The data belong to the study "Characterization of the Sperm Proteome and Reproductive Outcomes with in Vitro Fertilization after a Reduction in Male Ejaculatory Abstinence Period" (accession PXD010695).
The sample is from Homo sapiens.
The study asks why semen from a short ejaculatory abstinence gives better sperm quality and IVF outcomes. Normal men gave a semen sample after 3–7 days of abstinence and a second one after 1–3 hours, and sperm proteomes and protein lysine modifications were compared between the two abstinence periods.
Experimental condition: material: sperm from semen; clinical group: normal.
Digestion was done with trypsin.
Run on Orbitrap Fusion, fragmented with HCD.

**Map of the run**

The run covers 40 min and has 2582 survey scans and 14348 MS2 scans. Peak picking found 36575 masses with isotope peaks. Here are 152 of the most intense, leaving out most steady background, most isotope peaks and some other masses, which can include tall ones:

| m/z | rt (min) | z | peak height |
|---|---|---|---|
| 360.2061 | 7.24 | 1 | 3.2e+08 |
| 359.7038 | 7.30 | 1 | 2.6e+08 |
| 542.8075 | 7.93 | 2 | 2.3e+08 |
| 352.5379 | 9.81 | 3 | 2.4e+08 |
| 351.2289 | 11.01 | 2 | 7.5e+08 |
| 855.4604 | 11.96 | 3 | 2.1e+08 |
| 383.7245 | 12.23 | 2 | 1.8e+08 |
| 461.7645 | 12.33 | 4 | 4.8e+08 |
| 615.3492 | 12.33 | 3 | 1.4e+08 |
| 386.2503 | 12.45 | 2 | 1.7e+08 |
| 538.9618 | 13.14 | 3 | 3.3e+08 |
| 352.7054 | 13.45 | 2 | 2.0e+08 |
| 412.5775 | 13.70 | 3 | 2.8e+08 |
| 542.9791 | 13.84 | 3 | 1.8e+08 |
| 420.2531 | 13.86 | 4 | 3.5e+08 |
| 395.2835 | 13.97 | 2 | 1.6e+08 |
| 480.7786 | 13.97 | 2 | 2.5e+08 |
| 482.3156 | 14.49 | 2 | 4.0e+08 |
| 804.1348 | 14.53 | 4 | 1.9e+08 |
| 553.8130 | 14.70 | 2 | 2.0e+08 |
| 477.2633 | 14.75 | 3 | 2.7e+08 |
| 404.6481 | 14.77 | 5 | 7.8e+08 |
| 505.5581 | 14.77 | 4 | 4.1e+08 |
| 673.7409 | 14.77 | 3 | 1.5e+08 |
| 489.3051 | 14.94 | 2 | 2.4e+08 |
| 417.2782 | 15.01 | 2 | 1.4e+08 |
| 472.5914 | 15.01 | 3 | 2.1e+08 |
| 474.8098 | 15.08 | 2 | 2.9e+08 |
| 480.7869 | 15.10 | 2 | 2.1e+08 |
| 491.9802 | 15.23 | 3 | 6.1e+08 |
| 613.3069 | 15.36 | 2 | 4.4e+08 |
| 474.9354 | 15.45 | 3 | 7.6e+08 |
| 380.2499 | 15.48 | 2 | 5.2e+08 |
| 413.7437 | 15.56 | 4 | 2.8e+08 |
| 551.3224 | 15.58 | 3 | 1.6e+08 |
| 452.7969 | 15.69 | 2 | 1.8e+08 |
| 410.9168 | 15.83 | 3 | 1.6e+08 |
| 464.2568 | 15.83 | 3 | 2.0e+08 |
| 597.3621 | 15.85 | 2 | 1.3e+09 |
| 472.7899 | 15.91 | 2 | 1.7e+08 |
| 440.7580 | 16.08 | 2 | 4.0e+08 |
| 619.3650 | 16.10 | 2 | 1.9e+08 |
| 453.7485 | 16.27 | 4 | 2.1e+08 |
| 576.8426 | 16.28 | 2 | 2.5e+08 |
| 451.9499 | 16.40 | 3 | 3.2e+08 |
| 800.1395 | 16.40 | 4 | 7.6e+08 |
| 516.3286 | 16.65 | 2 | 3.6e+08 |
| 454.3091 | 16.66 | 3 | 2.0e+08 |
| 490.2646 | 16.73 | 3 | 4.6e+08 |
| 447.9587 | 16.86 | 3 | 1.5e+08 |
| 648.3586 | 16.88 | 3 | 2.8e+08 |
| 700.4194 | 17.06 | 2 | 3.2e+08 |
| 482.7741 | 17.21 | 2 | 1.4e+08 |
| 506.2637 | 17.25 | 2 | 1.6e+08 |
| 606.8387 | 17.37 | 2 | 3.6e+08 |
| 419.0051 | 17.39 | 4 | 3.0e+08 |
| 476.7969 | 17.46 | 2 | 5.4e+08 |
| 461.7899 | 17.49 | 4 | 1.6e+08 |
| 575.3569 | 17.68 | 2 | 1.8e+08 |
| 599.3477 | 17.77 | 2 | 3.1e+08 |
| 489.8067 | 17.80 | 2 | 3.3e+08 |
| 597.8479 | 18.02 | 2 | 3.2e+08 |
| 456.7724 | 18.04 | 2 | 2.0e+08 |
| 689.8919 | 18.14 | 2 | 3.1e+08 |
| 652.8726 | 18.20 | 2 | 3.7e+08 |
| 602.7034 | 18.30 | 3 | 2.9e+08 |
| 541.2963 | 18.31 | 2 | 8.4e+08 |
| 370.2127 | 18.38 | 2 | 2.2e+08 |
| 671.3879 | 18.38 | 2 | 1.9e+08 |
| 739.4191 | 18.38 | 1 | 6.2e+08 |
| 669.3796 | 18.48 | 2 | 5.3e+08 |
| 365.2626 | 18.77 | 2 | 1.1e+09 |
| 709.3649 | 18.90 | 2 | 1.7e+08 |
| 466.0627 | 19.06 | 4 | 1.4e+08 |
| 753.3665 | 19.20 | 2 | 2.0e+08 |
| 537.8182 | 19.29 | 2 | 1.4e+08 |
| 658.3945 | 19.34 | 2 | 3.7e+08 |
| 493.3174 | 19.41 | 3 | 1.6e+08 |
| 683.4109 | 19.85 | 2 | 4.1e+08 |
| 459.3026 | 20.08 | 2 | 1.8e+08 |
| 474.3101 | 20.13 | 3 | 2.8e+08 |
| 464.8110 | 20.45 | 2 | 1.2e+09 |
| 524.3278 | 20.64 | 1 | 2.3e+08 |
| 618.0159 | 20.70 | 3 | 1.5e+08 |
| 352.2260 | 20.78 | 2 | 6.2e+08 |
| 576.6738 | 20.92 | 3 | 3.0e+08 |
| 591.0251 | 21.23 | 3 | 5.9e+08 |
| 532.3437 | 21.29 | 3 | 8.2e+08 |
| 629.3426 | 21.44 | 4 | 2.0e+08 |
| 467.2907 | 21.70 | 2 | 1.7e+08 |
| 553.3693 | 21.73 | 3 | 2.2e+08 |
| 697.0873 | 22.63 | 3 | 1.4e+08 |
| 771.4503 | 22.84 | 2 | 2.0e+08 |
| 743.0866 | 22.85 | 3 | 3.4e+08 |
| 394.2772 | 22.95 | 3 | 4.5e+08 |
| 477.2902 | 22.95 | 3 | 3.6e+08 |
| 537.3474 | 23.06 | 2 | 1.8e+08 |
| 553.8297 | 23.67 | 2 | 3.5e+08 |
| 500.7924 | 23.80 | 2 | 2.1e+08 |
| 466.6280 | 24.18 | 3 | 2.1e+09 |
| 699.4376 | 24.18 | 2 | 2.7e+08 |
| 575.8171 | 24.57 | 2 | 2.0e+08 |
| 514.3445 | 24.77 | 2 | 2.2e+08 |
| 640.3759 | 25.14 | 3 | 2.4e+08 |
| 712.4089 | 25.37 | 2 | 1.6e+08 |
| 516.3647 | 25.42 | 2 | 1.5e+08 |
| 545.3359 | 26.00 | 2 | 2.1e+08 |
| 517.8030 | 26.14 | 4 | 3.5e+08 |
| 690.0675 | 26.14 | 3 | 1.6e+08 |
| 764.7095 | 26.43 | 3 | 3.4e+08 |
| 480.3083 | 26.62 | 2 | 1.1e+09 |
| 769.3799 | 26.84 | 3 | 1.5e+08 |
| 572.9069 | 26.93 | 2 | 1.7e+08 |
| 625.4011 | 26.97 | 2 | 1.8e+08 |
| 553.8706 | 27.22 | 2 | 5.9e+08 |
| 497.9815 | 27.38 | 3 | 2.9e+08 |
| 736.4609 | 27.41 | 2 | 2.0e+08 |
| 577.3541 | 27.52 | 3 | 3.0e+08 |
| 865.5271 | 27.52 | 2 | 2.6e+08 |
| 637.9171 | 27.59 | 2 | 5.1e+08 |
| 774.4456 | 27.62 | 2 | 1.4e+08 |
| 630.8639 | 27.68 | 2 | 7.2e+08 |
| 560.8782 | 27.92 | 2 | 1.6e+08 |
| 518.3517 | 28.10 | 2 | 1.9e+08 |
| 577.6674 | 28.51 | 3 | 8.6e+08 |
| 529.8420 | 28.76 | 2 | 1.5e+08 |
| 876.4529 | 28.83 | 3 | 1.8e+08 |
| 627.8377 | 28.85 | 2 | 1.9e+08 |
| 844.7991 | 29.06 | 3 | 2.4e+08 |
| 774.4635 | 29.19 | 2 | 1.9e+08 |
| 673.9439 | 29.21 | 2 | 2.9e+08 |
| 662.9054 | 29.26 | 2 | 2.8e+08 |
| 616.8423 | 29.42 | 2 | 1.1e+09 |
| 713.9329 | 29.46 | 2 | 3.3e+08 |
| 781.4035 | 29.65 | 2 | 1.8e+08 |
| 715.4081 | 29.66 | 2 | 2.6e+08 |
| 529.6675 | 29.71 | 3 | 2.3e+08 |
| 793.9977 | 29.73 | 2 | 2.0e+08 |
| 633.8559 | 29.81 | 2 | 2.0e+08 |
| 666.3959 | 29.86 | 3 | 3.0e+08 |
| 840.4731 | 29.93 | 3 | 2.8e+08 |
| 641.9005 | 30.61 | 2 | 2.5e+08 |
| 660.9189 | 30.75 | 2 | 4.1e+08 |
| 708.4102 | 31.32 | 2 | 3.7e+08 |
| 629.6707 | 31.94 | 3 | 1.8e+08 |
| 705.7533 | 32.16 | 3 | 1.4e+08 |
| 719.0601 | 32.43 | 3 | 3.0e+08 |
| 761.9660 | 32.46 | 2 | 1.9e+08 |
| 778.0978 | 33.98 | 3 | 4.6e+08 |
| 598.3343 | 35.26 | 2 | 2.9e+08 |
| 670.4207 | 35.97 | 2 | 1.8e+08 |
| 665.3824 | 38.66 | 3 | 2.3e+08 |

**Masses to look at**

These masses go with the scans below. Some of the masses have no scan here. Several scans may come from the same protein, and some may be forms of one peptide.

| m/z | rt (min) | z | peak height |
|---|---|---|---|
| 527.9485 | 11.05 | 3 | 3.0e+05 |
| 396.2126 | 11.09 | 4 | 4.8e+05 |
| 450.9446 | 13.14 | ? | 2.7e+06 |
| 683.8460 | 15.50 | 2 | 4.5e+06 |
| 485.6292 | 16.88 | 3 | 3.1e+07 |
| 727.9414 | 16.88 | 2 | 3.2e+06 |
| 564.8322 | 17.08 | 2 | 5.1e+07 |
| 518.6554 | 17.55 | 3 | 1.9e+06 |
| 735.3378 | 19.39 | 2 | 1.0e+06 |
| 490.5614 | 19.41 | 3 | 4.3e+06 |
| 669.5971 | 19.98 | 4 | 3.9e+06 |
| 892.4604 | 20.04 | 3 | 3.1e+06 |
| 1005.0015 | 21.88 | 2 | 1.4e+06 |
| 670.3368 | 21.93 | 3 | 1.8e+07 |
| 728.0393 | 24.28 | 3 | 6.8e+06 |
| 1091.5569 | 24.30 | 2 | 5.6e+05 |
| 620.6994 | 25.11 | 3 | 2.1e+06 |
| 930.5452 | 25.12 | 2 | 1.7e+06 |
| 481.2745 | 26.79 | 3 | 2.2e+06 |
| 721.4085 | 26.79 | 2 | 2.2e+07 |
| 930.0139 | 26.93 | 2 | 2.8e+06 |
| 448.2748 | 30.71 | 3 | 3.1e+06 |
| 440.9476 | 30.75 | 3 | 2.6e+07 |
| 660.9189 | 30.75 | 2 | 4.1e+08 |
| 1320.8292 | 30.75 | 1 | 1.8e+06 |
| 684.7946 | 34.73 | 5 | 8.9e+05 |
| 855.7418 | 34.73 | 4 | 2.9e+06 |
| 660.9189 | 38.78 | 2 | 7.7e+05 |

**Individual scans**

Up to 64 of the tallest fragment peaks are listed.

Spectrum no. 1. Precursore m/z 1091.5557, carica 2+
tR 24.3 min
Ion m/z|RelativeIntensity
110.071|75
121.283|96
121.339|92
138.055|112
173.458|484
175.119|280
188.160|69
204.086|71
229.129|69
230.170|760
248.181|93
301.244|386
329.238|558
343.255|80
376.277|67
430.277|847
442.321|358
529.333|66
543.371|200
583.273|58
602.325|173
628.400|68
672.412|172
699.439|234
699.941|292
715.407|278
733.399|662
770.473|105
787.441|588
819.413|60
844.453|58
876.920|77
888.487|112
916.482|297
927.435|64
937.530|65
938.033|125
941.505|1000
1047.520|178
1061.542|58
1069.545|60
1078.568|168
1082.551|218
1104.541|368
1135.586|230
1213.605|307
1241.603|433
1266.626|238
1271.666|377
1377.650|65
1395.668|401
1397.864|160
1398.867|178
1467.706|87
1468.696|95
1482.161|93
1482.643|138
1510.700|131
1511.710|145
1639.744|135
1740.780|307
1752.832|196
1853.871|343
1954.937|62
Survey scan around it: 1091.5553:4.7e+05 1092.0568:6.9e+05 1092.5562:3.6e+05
Ions assigned: 110.07 -> imm(H) | 175.12 -> y1 | 229.13 -> y2-NH3 | 230.17 -> tag ion | 301.24 -> a1 | 329.24 -> b1 | 430.28 -> y4 | 442.32 -> b2 | 543.37 -> b3 | 583.27 -> internal PEIGDA | 602.33 -> y6 | 672.41 -> b4 | 715.41 -> y7 | 787.44 -> b5 | 819.41 -> b13^2+ | 844.45 -> y8 | 876.92 -> b14^2+ | 888.49 -> a6 | 916.48 -> b6 | 927.44 -> y17^2+ | 941.51 -> y9 | 1047.52 -> b7 | 1061.54 -> y10-NH3 | 1078.57 -> y10 | 1082.55 -> precursor-H2O^2+ | 1104.54 -> b8 | 1135.59 -> y11 | 1213.61 -> a9 | 1241.60 -> b9 | 1266.63 -> y12 | 1377.65 -> y13-H2O | 1395.67 -> y13 | 1467.71 -> b11 | 1510.70 -> y14 | 1511.71 -> y14 iso1 | 1639.74 -> y15 | 1740.78 -> y16 | 1752.83 -> b14 | 1853.87 -> y17
Assignment: (+229.16)-VLTEDEMGHPEIGDAIAR 99%

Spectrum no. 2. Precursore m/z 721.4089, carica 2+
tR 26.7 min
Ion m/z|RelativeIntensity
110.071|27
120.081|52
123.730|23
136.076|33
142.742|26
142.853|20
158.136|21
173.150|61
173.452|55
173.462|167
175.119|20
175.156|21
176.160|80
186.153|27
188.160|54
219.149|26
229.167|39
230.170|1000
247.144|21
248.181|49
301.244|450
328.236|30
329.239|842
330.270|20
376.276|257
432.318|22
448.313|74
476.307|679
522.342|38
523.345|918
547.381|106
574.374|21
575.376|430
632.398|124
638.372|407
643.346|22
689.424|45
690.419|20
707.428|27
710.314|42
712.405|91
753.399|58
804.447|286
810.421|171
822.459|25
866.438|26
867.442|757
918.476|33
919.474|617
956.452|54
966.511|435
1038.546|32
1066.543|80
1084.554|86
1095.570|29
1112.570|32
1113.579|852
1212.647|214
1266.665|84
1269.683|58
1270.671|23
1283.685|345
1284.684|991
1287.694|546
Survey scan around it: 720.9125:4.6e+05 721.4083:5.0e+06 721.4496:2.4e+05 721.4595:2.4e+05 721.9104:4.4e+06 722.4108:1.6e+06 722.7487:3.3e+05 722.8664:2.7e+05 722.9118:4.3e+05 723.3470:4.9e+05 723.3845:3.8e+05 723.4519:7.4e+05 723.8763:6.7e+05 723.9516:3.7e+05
Ions assigned: 120.08 -> imm(F) | 219.15 -> internal FV-CO | 230.17 -> tag ion | 247.14 -> internal FV | 301.24 -> a1 | 329.24 -> b1 | 376.28 -> y1 | 448.31 -> a2 | 476.31 -> b2 | 523.35 -> y2 | 547.38 -> a3 | 575.38 -> b3 | 632.40 -> b4 | 638.37 -> y3 | 689.42 -> b5 | 712.41 -> precursor-H2O^2+ | 753.40 -> y4 | 804.45 -> b6 | 810.42 -> y5 | 867.44 -> y6 | 919.47 -> b7 | 966.51 -> y7 | 1038.55 -> a8 | 1066.54 -> b8 | 1095.57 -> y8-H2O | 1113.58 -> y8
Assignment: (+229.16)-VFVGGDDFK(+229.16) 99%

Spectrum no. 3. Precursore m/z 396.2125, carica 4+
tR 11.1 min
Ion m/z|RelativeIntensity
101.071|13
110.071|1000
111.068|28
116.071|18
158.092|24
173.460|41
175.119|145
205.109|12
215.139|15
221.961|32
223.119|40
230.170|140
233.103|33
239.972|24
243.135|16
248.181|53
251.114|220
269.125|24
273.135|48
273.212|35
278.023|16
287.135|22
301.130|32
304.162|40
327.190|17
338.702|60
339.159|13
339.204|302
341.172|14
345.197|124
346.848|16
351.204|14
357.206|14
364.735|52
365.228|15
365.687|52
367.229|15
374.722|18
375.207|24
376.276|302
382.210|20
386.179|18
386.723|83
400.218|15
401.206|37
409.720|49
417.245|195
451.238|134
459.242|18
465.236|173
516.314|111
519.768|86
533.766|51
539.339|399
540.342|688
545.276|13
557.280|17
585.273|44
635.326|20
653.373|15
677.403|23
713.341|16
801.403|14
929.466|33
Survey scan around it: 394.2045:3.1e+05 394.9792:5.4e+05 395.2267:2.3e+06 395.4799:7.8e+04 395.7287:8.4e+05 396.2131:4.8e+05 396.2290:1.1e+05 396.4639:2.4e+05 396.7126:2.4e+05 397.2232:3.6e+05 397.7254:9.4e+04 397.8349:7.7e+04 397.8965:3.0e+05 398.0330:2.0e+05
Ions assigned: 101.07 -> imm(Q) | 110.07 -> imm(H) | 158.09 -> y1-NH3 | 175.12 -> y1 | 230.17 -> tag ion | 287.14 -> y2-NH3 | 304.16 -> y2 | 327.19 -> y5^2+ | 345.20 -> b1 | 365.69 -> b4^2+ | 375.21 -> y9^3+ | 382.21 -> y6-H2O^2+ | 386.18 -> internal NRD | 400.22 -> y3-NH3 | 401.21 -> b5^2+ | 417.25 -> y3 | 459.24 -> b2 | 465.24 -> b6^2+ | 516.31 -> y4 | 533.77 -> b7^2+ | 653.37 -> y5 | 713.34 -> b4-NH3 | 801.40 -> b5 | 929.47 -> b6
Assignment: (+229.16)-DNRDAQHVLER 99%

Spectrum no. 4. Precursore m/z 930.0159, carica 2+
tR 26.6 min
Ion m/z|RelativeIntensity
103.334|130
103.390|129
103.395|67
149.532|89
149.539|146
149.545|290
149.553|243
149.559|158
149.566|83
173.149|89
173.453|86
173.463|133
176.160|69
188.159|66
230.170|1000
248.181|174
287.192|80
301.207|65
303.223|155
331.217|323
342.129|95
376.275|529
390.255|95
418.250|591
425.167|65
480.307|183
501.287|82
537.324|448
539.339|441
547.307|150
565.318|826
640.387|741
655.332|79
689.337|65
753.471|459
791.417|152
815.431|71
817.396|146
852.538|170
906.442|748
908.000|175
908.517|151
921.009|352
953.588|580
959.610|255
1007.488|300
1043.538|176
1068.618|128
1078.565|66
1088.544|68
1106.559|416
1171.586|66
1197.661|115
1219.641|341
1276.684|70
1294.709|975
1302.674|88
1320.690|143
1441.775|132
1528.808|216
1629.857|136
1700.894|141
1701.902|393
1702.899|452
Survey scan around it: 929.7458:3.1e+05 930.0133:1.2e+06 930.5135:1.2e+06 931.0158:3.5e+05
Ions assigned: 230.17 -> tag ion | 303.22 -> a1 | 331.22 -> b1 | 342.13 -> internal PED | 376.28 -> y1 | 390.26 -> a2 | 418.25 -> b2 | 537.32 -> a3 | 539.34 -> y2 | 547.31 -> b3-H2O | 565.32 -> b3 | 640.39 -> y3 | 655.33 -> internal PEDTVI | 753.47 -> y4 | 791.42 -> b5 | 852.54 -> y5 | 906.44 -> b6 | 921.01 -> precursor-H2O^2+ | 953.59 -> y6 | 1007.49 -> b7 | 1068.62 -> y7 | 1078.57 -> a8 | 1088.54 -> b8-H2O | 1106.56 -> b8 | 1197.66 -> y8 | 1219.64 -> b9 | 1294.71 -> y9 | 1302.67 -> b10-H2O | 1320.69 -> b10 | 1441.78 -> y10 | 1528.81 -> y11
Assignment: (+229.16)-TSFPEDTVITYK(+229.16) 99%

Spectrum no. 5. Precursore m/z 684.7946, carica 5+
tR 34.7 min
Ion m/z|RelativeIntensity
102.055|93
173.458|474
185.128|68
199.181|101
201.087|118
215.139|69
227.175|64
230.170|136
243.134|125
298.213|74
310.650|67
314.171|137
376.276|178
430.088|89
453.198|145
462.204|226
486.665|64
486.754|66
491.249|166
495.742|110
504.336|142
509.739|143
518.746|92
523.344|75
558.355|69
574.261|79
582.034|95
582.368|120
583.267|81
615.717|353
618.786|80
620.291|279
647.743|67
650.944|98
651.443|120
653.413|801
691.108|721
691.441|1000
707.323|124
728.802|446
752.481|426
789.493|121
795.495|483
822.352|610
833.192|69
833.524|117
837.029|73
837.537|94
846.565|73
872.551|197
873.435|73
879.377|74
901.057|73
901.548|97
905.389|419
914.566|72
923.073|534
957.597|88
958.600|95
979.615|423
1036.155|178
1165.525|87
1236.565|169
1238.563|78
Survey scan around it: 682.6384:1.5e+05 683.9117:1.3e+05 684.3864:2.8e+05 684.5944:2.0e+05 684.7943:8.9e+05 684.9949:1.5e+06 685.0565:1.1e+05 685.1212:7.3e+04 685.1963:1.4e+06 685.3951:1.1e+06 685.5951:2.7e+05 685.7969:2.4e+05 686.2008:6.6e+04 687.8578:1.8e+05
Ions assigned: 102.06 -> imm(E) | 185.13 -> internal AL | 199.18 -> internal LL-CO | 201.09 -> internal EA | 215.14 -> internal TL | 227.18 -> internal LL | 230.17 -> tag ion | 243.13 -> internal LE | 298.21 -> internal ALL | 314.17 -> internal LEA | 376.28 -> y1 | 491.25 -> b2 | 523.34 -> y2 | 558.36 -> y10^3+ | 582.03 -> y11^3+ | 582.37 -> y11^3+ iso1 | 615.72 -> y12^3+ | 620.29 -> b3 | 650.94 -> y7^2+ | 651.44 -> y7^2+ iso1 | 653.41 -> y13^3+ | 691.11 -> y14^3+ | 691.44 -> y14^3+ iso1 | 707.32 -> b4 | 728.80 -> y15^3+ | 752.48 -> y16^3+ | 795.50 -> y17^3+ | 822.35 -> b5 | 833.19 -> y18^3+ | 833.52 -> y18^3+ iso1 | 837.03 -> y10^2+ | 837.54 -> y10^2+ iso1 | 846.57 -> y5 | 872.55 -> y11^2+ | 905.39 -> b6-H2O | 914.57 -> y12-NH3^2+ | 923.07 -> y12^2+ | 979.62 -> y13^2+ | 1036.16 -> y14^2+ | 1165.53 -> b8 | 1236.57 -> b9
Assignment: (+229.16)-TC(+57.02)ESDTLEALLLTASERPK(+229.16)PLLFK(+229.16) 99%

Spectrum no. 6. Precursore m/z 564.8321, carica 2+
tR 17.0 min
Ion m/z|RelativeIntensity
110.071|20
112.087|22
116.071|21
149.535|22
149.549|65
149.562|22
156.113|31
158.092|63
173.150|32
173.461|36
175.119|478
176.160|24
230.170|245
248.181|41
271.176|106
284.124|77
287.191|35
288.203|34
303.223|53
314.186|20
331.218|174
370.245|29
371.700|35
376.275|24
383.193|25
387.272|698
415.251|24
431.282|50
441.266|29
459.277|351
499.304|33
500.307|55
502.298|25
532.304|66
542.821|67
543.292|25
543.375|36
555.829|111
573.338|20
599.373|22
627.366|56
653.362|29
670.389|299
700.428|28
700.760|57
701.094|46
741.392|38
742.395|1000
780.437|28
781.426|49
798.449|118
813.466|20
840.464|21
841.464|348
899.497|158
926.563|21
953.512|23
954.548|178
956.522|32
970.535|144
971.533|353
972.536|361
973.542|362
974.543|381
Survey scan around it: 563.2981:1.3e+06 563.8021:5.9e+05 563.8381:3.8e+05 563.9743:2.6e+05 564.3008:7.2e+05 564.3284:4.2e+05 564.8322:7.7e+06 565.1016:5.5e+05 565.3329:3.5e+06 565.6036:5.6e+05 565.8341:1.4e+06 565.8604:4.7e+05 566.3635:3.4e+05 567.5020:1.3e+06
Ions assigned: 112.09 -> imm(R-NH3) | 158.09 -> y1-NH3 | 175.12 -> y1 | 230.17 -> tag ion | 271.18 -> y2-NH3 | 284.12 -> internal PAD | 288.20 -> y2 | 303.22 -> a1 | 331.22 -> b1 | 370.25 -> y3-NH3 | 383.19 -> internal PADV | 387.27 -> y3 | 431.28 -> a2 | 441.27 -> b2-H2O | 459.28 -> b2 | 502.30 -> y4 | 555.83 -> precursor-H2O^2+ | 573.34 -> y5 | 599.37 -> a4 | 627.37 -> b4 | 653.36 -> y6-NH3 | 670.39 -> y6 | 742.40 -> b5 | 780.44 -> y7-H2O | 781.43 -> y7-NH3 | 798.45 -> y7 | 813.47 -> a6 | 841.46 -> b6 | 954.55 -> b7
Assignment: (+229.16)-TQPADVLR 99%

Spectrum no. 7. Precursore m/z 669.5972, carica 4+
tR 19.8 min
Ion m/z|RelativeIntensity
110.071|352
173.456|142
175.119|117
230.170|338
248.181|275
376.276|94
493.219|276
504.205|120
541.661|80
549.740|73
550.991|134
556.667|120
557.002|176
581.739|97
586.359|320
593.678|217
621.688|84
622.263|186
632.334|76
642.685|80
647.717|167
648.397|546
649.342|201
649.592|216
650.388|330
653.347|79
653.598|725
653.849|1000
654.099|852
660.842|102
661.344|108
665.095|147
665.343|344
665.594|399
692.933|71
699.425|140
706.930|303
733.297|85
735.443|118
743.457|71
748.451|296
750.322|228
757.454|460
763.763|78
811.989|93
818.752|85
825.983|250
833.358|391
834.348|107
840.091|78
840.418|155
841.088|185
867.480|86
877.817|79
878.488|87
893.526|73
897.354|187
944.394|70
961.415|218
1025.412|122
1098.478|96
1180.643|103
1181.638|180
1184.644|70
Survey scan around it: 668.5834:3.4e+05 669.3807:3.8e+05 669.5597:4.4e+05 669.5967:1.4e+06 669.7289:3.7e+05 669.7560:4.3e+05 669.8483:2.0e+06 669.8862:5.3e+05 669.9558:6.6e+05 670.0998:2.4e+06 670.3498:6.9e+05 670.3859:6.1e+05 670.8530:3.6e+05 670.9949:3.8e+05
Ions assigned: 110.07 -> imm(H) | 175.12 -> y1 | 230.17 -> tag ion | 493.22 -> y4 | 504.21 -> y8-H2O^2+ | 549.74 -> y9-CH4SO^2+ | 550.99 -> b10^3+ | 581.74 -> y9^2+ | 586.36 -> b6^2+ | 593.68 -> b11^3+ | 622.26 -> y5 | 642.69 -> b12^3+ | 650.39 -> b7^2+ | 653.60 -> precursor-CH4SO^4+ | 653.85 -> precursor-CH4SO^4+ iso1 | 654.10 -> precursor-CH4SO^4+ iso2 | 665.10 -> precursor-H2O^4+ | 665.34 -> precursor-NH3^4+ | 665.59 -> precursor-NH3^4+ iso1 | 699.43 -> b4 | 706.93 -> b8^2+ | 733.30 -> y6-NH3 | 748.45 -> b9-H2O^2+ | 750.32 -> y6 | 757.45 -> b9^2+ | 825.98 -> b10^2+ | 833.36 -> y7-CH4SO | 897.35 -> y7 | 961.42 -> y8-CH4SO | 1025.41 -> y8 | 1098.48 -> y9-CH4SO
Assignment: (+229.16)-LLQDK(+229.16)DQLTHQM(+15.99)QEGTC(+57.02)R 99%

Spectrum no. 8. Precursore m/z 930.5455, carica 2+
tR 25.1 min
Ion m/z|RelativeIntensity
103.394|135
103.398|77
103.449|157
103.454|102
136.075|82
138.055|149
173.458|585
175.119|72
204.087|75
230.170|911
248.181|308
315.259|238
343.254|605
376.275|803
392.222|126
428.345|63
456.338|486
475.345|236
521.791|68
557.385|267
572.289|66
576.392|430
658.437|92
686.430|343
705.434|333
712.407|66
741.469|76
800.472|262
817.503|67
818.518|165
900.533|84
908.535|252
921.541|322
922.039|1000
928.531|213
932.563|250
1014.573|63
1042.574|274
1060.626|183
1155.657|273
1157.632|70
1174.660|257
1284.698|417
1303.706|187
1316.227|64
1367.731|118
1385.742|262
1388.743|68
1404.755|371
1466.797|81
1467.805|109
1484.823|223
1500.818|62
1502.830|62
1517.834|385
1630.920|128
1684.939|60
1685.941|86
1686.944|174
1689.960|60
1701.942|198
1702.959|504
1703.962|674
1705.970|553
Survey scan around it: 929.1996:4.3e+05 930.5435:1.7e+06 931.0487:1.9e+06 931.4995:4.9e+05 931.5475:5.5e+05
Ions assigned: 230.17 -> tag ion | 315.26 -> a1 | 343.25 -> b1 | 376.28 -> y1 | 428.35 -> a2 | 456.34 -> b2 | 475.35 -> y2 | 557.39 -> b3 | 576.39 -> y3 | 658.44 -> a4 | 686.43 -> b4 | 705.43 -> y4 | 800.47 -> b5 | 818.52 -> y5 | 900.53 -> a6 | 921.54 -> precursor-H2O^2+ | 922.04 -> precursor-NH3^2+ | 928.53 -> b6 | 932.56 -> y6 | 1014.57 -> a7 | 1042.57 -> b7 | 1060.63 -> y7 | 1155.66 -> b8 | 1157.63 -> y8-NH3 | 1174.66 -> y8 | 1284.70 -> b9 | 1303.71 -> y9 | 1367.73 -> b10-H2O | 1385.74 -> b10 | 1404.76 -> y10 | 1466.80 -> b11-H2O | 1467.81 -> b11-H2O iso1 | 1484.82 -> b11 | 1500.82 -> y11-NH3 | 1517.83 -> y11
Assignment: (+229.16)-LLTENQNLETVK(+229.16) 99%

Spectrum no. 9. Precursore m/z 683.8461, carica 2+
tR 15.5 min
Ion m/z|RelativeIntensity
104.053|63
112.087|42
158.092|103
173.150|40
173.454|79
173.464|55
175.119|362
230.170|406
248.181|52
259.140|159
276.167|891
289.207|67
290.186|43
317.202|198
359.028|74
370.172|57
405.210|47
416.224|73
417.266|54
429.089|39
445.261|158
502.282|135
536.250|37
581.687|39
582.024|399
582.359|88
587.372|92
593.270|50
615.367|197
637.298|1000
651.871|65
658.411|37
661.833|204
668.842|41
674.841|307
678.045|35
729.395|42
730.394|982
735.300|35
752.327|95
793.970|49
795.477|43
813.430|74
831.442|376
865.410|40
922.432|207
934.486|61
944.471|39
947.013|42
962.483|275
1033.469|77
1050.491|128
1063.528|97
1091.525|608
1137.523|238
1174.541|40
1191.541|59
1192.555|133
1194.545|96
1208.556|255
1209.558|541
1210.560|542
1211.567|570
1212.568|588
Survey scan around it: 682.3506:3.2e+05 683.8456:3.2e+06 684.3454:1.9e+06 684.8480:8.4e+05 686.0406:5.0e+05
Ions assigned: 104.05 -> imm(M) | 112.09 -> imm(R-NH3) | 158.09 -> y1-NH3 | 175.12 -> y1 | 230.17 -> tag ion | 259.14 -> y2-NH3 | 276.17 -> y2 | 289.21 -> a1 | 317.20 -> b1 | 405.21 -> y3 | 417.27 -> a2 | 445.26 -> b2 | 502.28 -> b3 | 536.25 -> y4 | 587.37 -> a4 | 615.37 -> b4 | 637.30 -> y5 | 674.84 -> precursor-H2O^2+ | 730.39 -> b5 | 735.30 -> y6-NH3 | 752.33 -> y6 | 813.43 -> b6-H2O | 831.44 -> b6 | 865.41 -> y7 | 922.43 -> y8 | 934.49 -> a7 | 944.47 -> b7-H2O | 962.48 -> b7 | 1033.47 -> y9-NH3 | 1050.49 -> y9 | 1063.53 -> a8 | 1091.53 -> b8
Assignment: (+229.16)-SQGIDTMETR 99%

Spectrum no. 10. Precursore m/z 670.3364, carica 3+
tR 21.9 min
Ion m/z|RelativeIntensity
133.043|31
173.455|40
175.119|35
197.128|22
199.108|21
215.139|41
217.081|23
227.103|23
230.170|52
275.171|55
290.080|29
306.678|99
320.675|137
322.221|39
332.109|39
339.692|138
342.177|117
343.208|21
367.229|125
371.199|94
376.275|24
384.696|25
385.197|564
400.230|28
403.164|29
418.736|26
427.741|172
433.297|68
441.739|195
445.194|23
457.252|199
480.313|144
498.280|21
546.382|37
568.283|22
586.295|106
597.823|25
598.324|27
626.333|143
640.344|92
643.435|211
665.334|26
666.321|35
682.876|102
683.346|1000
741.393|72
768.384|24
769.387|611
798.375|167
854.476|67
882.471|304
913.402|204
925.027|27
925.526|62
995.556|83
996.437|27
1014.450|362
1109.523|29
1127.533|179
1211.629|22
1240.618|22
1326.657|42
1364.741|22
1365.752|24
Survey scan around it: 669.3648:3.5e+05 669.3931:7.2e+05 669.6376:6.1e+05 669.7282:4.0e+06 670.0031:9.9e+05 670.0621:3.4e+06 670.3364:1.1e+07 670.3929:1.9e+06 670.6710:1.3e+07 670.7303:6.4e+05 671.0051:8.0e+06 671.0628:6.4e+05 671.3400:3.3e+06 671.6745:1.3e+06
Ions assigned: 133.04 -> imm(C(cam)) | 175.12 -> y1 | 197.13 -> internal LT-H2O | 199.11 -> internal PE-CO | 215.14 -> internal LT | 217.08 -> internal TD | 227.10 -> internal PE | 230.17 -> tag ion | 290.08 -> internal C(+57.02)E | 320.68 -> b3^2+ | 332.11 -> internal TDD | 342.18 -> y7^2+ | 343.21 -> y3 | 367.23 -> b1 | 385.20 -> b4^2+ | 400.23 -> y4 | 403.16 -> internal LC(+57.02)E | 441.74 -> b5^2+ | 445.19 -> internal LTDD | 457.25 -> y5 | 480.31 -> b2 | 498.28 -> b6^2+ | 568.28 -> y6-H2O | 586.30 -> y6 | 640.34 -> b3 | 665.33 -> y7-H2O | 666.32 -> y7-NH3 | 683.35 -> y7 | 741.39 -> a4 | 769.39 -> b4 | 798.38 -> y8 | 854.48 -> a5 | 882.47 -> b5 | 913.40 -> y9 | 995.56 -> b6 | 996.44 -> y10-H2O | 1014.45 -> y10 | 1109.52 -> y11-H2O | 1127.53 -> y11 | 1211.63 -> b8 | 1240.62 -> y12 | 1326.66 -> b9
Assignment: (+229.16)-HLC(+57.02)EILTDDPEGGPAR 99%

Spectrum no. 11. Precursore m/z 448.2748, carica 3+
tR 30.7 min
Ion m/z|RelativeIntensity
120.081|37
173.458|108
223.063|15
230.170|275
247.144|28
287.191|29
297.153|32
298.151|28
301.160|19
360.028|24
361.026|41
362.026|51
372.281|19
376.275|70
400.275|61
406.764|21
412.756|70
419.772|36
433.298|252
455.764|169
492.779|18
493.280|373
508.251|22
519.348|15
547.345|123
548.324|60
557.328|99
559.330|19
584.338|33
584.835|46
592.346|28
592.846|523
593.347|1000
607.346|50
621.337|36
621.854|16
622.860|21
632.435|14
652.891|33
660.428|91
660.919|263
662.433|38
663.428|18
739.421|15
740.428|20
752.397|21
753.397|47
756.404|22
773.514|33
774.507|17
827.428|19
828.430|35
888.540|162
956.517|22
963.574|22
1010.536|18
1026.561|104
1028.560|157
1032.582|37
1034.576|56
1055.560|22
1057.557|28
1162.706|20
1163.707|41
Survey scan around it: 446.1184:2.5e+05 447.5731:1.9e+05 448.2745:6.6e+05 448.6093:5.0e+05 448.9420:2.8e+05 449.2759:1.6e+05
Ions assigned: 120.08 -> imm(F) | 230.17 -> tag ion | 287.19 -> b1 | 372.28 -> a2 | 376.28 -> y1 | 400.28 -> b2 | 433.30 -> y2 | 519.35 -> a3 | 547.35 -> b3 | 632.44 -> a4 | 660.43 -> b4 | 773.51 -> b5
Assignment: (+229.16)-GLFIIDGK(+229.16) with a sodium ion in place of a proton (+21.982 Da); the site is not settled 40%

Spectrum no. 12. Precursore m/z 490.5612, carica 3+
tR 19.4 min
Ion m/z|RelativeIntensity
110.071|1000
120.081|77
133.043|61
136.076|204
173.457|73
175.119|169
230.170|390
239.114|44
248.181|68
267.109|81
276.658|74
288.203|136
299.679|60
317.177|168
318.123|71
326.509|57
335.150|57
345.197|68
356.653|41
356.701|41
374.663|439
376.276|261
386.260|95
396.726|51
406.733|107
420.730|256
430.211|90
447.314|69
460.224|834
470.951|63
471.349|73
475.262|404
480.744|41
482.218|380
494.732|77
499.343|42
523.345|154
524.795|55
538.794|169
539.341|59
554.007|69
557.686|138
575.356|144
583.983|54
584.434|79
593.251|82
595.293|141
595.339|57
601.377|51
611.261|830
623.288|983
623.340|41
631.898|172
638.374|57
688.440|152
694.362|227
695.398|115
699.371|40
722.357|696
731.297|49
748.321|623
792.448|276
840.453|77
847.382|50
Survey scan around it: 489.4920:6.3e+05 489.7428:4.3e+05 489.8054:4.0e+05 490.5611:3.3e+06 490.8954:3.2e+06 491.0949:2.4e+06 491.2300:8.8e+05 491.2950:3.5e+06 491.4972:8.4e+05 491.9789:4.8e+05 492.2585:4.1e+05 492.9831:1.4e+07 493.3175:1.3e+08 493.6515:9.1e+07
Ions assigned: 110.07 -> imm(H) | 120.08 -> imm(F) | 133.04 -> imm(C(cam)) | 136.08 -> imm(Y) | 175.12 -> y1 | 230.17 -> tag ion | 239.11 -> internal HE-CO | 267.11 -> internal HE | 318.12 -> y2-NH3 | 335.15 -> y2 | 345.20 -> b1 | 374.66 -> y5^2+ | 430.21 -> b5^2+ | 460.22 -> b2 | 482.22 -> y3 | 494.73 -> b6^2+ | 593.25 -> y4-H2O | 595.29 -> a3 | 611.26 -> y4 | 623.29 -> b3 | 694.36 -> a4 | 722.36 -> b4 | 731.30 -> y5-NH3 | 748.32 -> y5 | 847.38 -> y6
Assignment: (+229.16)-DDYVHEFC(+57.02)R 99%

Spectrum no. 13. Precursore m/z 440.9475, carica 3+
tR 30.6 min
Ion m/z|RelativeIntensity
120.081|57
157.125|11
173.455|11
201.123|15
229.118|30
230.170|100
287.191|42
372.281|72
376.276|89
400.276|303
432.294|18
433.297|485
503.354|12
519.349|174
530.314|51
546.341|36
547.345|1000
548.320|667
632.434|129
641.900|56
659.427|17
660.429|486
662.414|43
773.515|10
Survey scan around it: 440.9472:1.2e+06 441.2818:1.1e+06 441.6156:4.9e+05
Ions assigned: 120.08 -> imm(F) | 201.12 -> internal ID-CO | 229.12 -> internal ID | 230.17 -> tag ion | 287.19 -> b1 | 372.28 -> a2 | 376.28 -> y1 | 400.28 -> b2 | 433.30 -> y2 | 519.35 -> a3 | 530.31 -> y3-H2O | 547.35 -> b3 | 548.32 -> y3 | 632.43 -> a4 | 660.43 -> b4 | 773.52 -> b5
Assignment: (+229.16)-GLFIIDGK(+229.16) 99%

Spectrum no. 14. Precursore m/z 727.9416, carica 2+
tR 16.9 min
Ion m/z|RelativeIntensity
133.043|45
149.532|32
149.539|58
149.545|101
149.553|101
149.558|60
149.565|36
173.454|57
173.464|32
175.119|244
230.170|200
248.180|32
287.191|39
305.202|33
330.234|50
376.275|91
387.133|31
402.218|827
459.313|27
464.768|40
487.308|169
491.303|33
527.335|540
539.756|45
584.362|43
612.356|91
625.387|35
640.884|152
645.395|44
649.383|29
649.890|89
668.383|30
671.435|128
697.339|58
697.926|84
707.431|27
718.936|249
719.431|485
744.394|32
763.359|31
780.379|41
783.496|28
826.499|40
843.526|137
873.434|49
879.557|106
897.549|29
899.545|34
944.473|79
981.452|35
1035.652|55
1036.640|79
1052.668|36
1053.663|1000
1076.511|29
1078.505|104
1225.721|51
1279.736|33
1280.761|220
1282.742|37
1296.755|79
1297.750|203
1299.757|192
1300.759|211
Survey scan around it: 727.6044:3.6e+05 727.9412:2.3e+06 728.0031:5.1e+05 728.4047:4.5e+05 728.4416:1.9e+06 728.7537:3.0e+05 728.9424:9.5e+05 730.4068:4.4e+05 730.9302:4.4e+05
Ions assigned: 175.12 -> y1 | 230.17 -> tag ion | 287.19 -> b1 | 402.22 -> b2 | 527.34 -> y7^2+ | 612.36 -> b4 | 640.88 -> b8^2+ | 718.94 -> precursor-H2O^2+ | 719.43 -> precursor-NH3^2+ | 826.50 -> y5-NH3 | 843.53 -> y5 | 1035.65 -> y7-H2O | 1036.64 -> y7-NH3 | 1053.66 -> y7 | 1280.76 -> b8
Assignment: (+229.16)-GDPLPVK(+229.16)DR 95%
Probable second peptide in the scan: (+229.16)-TGVPC(+57.02)EAC(+57.02)PSNC(+57.02)EDK(+229.16), 3+, precursor 728.01. Ions: 376.28 -> y1 | 487.31 -> b3 | 491.30 -> y2 | 584.36 -> b4 | 744.39 -> b5 | 780.38 -> y4 | 873.43 -> b6 | 944.47 -> b7 | 981.45 -> y6 | 1078.51 -> y7

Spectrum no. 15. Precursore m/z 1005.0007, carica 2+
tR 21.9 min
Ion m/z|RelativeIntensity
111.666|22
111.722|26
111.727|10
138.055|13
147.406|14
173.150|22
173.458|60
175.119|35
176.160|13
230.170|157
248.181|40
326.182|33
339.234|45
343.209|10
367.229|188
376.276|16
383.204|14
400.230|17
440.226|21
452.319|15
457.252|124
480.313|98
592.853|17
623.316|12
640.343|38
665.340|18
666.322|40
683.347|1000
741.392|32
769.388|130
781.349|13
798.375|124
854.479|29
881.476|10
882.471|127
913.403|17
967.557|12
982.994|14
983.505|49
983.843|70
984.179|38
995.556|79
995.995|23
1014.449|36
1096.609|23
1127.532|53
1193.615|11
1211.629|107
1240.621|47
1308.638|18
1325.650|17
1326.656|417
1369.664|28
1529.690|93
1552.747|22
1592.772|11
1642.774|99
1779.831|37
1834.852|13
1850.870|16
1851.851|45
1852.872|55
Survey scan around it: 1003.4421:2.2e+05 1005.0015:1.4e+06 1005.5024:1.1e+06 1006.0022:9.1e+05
Same neutral mass as scan 10, in a different charge state and at about the same time. The peaks in common include scan 10's y4, y5, y7, y8, y9, y10, y11 and y12.
Ions assigned: 175.12 -> y1 | 230.17 -> tag ion | 326.18 -> y3-NH3 | 339.23 -> a1 | 343.21 -> y3 | 367.23 -> b1 | 383.20 -> y4-NH3 | 400.23 -> y4 | 440.23 -> y5-NH3 | 452.32 -> a2 | 457.25 -> y5 | 480.31 -> b2 | 640.34 -> b3 | 665.34 -> y7-H2O | 666.32 -> y7-NH3 | 683.35 -> y7 | 741.39 -> a4 | 769.39 -> b4 | 781.35 -> y8-NH3 | 798.38 -> y8 | 854.48 -> a5 | 882.47 -> b5 | 913.40 -> y9 | 967.56 -> a6 | 995.56 -> b6 | 996.00 -> precursor-H2O^2+ | 1014.45 -> y10 | 1096.61 -> b7 | 1127.53 -> y11 | 1193.62 -> b8-H2O | 1211.63 -> b8 | 1240.62 -> y12 | 1308.64 -> b9-H2O | 1326.66 -> b9 | 1369.66 -> y13 | 1529.69 -> y14 | 1552.75 -> b11 | 1642.77 -> y15
Assignment: (+229.16)-HLC(+57.02)EILTDDPEGGPAR 99%

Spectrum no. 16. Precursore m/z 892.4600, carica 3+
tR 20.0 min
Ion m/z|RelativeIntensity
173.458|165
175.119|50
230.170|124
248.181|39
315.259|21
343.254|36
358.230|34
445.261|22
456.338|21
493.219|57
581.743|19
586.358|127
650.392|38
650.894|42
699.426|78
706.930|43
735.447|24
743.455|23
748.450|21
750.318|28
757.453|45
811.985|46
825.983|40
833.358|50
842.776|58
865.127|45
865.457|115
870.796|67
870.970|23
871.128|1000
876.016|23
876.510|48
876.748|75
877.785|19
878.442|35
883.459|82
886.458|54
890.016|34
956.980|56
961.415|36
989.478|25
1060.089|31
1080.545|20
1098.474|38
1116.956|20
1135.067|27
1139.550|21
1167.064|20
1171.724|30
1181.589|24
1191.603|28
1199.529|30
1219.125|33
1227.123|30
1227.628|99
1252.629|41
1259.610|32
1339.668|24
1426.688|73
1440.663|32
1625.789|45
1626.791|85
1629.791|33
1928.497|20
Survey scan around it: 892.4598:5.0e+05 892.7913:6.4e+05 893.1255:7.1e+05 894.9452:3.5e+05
Same neutral mass as scan 7, in a different charge state and at about the same time. Shared peaks include scan 7's b7^2+, b8^2+, b9^2+, b10^2+, y1, y4, y6 and y9^2+.
Ions assigned: 175.12 -> y1 | 230.17 -> tag ion | 315.26 -> a1 | 343.25 -> b1 | 456.34 -> b2 | 493.22 -> y4 | 581.74 -> y9^2+ | 586.36 -> b6^2+ | 650.39 -> b7^2+ | 650.89 -> b7^2+ iso1 | 699.43 -> b4 | 706.93 -> b8^2+ | 748.45 -> b9-H2O^2+ | 750.32 -> y6 | 757.45 -> b9^2+ | 825.98 -> b10^2+ | 833.36 -> y7-CH4SO | 871.13 -> precursor-CH4SO^3+ | 886.46 -> precursor-H2O^3+ | 890.02 -> b11^2+ | 961.42 -> y8-CH4SO | 1098.47 -> y9-CH4SO | 1135.07 -> y17-CH4SO^2+ | 1167.06 -> y17^2+ | 1199.53 -> y10-CH4SO | 1440.66 -> y12-CH4SO
Assignment: (+229.16)-LLQDK(+229.16)DQLTHQM(+15.99)QEGTC(+57.02)R 99%

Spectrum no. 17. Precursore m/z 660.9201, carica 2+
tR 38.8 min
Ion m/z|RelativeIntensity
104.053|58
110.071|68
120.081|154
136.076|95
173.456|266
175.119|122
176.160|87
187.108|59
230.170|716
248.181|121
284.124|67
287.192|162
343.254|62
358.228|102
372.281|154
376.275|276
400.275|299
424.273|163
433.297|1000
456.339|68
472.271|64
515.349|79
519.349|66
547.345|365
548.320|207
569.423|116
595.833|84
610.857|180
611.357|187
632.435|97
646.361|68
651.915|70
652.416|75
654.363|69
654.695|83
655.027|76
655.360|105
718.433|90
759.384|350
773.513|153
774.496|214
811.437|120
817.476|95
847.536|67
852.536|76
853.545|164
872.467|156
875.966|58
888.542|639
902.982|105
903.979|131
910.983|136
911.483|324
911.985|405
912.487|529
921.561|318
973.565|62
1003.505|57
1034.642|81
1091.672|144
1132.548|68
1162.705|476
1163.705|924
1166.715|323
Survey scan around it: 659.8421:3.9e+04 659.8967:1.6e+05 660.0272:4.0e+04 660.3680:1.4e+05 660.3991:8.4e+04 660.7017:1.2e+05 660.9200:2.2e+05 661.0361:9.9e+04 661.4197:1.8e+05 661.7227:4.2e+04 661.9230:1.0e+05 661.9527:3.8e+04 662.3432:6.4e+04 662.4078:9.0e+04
Same neutral mass as scan 13, in a different charge state, but 8 min later. Shared peaks include that scan's b1, b2, b3, b5, y1, y2 and y3.
Ions assigned: 120.08 -> imm(F) | 230.17 -> tag ion | 287.19 -> b1 | 372.28 -> a2 | 376.28 -> y1 | 400.28 -> b2 | 433.30 -> y2 | 519.35 -> a3 | 547.35 -> b3 | 548.32 -> y3 | 651.92 -> precursor-H2O^2+ | 652.42 -> precursor-H2O^2+ iso1 | 773.51 -> b5 | 774.50 -> y5 | 888.54 -> b6 | 921.56 -> y6 | 1034.64 -> y7
Assignment: (+229.16)-GLFIIDGK(+229.16) 99%

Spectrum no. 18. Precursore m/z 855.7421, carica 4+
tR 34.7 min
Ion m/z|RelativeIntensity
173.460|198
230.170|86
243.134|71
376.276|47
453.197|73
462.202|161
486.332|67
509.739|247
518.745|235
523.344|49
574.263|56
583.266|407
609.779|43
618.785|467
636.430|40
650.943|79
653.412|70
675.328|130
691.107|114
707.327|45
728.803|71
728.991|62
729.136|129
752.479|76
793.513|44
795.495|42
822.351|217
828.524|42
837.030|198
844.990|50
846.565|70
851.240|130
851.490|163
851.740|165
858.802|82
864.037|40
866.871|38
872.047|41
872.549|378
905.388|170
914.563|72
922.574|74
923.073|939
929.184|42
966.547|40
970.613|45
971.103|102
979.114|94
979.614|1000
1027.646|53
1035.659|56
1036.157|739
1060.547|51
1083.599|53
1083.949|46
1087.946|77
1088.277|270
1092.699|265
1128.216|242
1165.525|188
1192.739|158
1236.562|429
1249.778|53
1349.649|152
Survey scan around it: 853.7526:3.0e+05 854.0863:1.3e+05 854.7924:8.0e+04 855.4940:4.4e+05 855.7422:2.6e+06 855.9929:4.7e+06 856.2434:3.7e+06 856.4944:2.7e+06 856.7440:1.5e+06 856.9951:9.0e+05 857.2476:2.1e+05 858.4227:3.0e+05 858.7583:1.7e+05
Same neutral mass as scan 5, in a different charge state and at about the same time. Recurring here: scan 5's y12^2+, y13^2+, y13^3+, y14^2+, y14^3+, y15^3+, y16^3+ and y17^3+.
Ions assigned: 230.17 -> tag ion | 243.13 -> internal LE | 376.28 -> y1 | 486.33 -> y8^3+ | 523.34 -> y2 | 636.43 -> y3 | 650.94 -> y7^2+ | 653.41 -> y13^3+ | 691.11 -> y14^3+ | 707.33 -> b4 | 728.80 -> y15^3+ | 728.99 -> y8^2+ | 729.14 -> y15^3+ iso1 | 752.48 -> y16^3+ | 793.51 -> y9^2+ | 795.50 -> y17^3+ | 822.35 -> b5 | 828.52 -> y10-NH3^2+ | 837.03 -> y10^2+ | 846.57 -> y5 | 851.24 -> precursor-H2O^4+ | 851.49 -> precursor-NH3^4+ | 851.74 -> precursor-NH3^4+ iso1 | 858.80 -> b19^3+ | 864.04 -> y11-NH3^2+ | 866.87 -> y19^3+ | 872.55 -> y11^2+ | 905.39 -> b6-H2O | 914.56 -> y12-NH3^2+ | 923.07 -> y12^2+ | 966.55 -> b22^3+ | 970.61 -> y13-H2O^2+ | 971.10 -> y13-NH3^2+ | 979.61 -> y13^2+ | 1027.65 -> y14-NH3^2+ | 1036.16 -> y14^2+ | 1060.55 -> b17^2+ | 1092.70 -> y15^2+ | 1128.22 -> y16^2+ | 1165.53 -> b8 | 1192.74 -> y17^2+ | 1236.56 -> b9 | 1349.65 -> b10
Assignment: (+229.16)-TC(+57.02)ESDTLEALLLTASERPK(+229.16)PLLFK(+229.16) 99%

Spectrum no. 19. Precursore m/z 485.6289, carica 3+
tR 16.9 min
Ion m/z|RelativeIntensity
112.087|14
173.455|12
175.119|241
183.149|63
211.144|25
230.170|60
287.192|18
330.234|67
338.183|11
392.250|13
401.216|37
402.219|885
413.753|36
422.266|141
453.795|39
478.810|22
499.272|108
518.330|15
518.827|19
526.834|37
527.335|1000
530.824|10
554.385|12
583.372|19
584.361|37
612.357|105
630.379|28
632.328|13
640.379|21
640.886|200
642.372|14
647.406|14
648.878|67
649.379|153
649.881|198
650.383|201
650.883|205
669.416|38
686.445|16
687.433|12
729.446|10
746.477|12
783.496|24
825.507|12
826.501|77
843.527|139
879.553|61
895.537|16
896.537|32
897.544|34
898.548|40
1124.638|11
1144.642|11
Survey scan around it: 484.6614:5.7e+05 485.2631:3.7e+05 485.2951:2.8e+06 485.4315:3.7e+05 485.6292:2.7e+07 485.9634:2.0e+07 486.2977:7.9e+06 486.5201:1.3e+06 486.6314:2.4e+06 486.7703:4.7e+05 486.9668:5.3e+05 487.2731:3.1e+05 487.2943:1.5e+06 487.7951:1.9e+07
The same neutral mass as scan 14, at another charge and at about the same time. The peaks in common include that scan's b1, b2, b4, b8^2+, y1, y5 and y7^2+.
Ions assigned: 112.09 -> imm(R-NH3) | 175.12 -> y1 | 183.15 -> internal PL-CO | 211.14 -> internal PL | 230.17 -> tag ion | 287.19 -> b1 | 402.22 -> b2 | 413.75 -> y5-NH3^2+ | 422.27 -> y5^2+ | 478.81 -> y6^2+ | 499.27 -> b3 | 518.33 -> y7-H2O^2+ | 518.83 -> y7-NH3^2+ | 527.34 -> y7^2+ | 554.39 -> internal PVK(+229.16) | 583.37 -> b7^2+ | 584.36 -> a4 | 612.36 -> b4 | 630.38 -> y3-NH3 | 640.89 -> b8^2+ | 647.41 -> y3 | 669.42 -> internal PVK(+229.16)D | 729.45 -> y4-NH3 | 746.48 -> y4 | 826.50 -> y5-NH3 | 843.53 -> y5 | 879.55 -> internal PLPVK(+229.16)D
Assignment: (+229.16)-GDPLPVK(+229.16)DR 99%

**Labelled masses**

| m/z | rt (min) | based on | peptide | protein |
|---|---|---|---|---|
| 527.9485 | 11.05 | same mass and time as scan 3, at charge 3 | (+229.16)-DNRDAQHVLER | TEKT5 |
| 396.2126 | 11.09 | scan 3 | (+229.16)-DNRDAQHVLER | TEKT5 |
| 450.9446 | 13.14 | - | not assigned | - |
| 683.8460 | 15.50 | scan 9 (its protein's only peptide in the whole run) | (+229.16)-SQGIDTMETR | CFAP251 (rests on one peptide) |
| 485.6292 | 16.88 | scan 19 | (+229.16)-GDPLPVK(+229.16)DR | ROPN1L |
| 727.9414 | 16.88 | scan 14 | (+229.16)-GDPLPVK(+229.16)DR | ROPN1L |
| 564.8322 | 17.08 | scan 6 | (+229.16)-TQPADVLR | ROPN1L |
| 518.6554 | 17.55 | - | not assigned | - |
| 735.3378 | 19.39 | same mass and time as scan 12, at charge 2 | (+229.16)-DDYVHEFC(+57.02)R | NAE1 |
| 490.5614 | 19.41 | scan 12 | (+229.16)-DDYVHEFC(+57.02)R | NAE1 |
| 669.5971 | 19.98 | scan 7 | (+229.16)-LLQDK(+229.16)DQLTHQM(+15.99)QEGTC(+57.02)R | TEKT5 |
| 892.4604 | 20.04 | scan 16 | (+229.16)-LLQDK(+229.16)DQLTHQM(+15.99)QEGTC(+57.02)R | TEKT5 |
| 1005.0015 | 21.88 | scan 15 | (+229.16)-HLC(+57.02)EILTDDPEGGPAR | ROPN1L |
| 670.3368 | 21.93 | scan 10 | (+229.16)-HLC(+57.02)EILTDDPEGGPAR | ROPN1L |
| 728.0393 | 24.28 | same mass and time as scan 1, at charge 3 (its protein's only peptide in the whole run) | (+229.16)-VLTEDEMGHPEIGDAIAR | FDPS (rests on one peptide) |
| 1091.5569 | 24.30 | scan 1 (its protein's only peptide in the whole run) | (+229.16)-VLTEDEMGHPEIGDAIAR | FDPS (rests on one peptide) |
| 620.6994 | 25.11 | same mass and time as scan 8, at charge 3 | (+229.16)-LLTENQNLETVK(+229.16) | TEKT5 |
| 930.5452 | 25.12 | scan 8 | (+229.16)-LLTENQNLETVK(+229.16) | TEKT5 |
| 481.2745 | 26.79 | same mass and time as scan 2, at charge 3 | (+229.16)-VFVGGDDFK(+229.16) | ISYNA1 |
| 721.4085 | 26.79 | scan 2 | (+229.16)-VFVGGDDFK(+229.16) | ISYNA1 |
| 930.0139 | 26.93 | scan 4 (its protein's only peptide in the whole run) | (+229.16)-TSFPEDTVITYK(+229.16) | CD55 (rests on one peptide) |
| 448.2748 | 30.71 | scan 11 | (+229.16)-GLFIIDGK(+229.16) plus a sodium ion in place of a proton (+21.982 Da), site not determined (only a guess) | PRDX2, if the peptide is right |
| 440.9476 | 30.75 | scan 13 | (+229.16)-GLFIIDGK(+229.16) | PRDX2 |
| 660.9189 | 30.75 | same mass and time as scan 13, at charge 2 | (+229.16)-GLFIIDGK(+229.16) | PRDX2 |
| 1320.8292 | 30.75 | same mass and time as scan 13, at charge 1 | (+229.16)-GLFIIDGK(+229.16) | PRDX2 |
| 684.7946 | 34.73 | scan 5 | (+229.16)-TC(+57.02)ESDTLEALLLTASERPK(+229.16)PLLFK(+229.16) | UGGT1 |
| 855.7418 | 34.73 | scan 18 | (+229.16)-TC(+57.02)ESDTLEALLLTASERPK(+229.16)PLLFK(+229.16) | UGGT1 |
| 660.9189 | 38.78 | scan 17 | (+229.16)-GLFIIDGK(+229.16) | PRDX2 |

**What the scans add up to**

- Scans 3, 7, 8 and 16: 3 peptides of Tektin-5 (TEKT5, Q96M29). These scans cover residues 122-139, 162-173 and 241-251 of its 485 residues.
- Scans 6, 10, 14, 15 and 19: 3 peptides of Ropporin-1-like protein (ROPN1L, Q96C74). These scans cover residues 33-40, 52-60 and 147-162 of its 230 residues.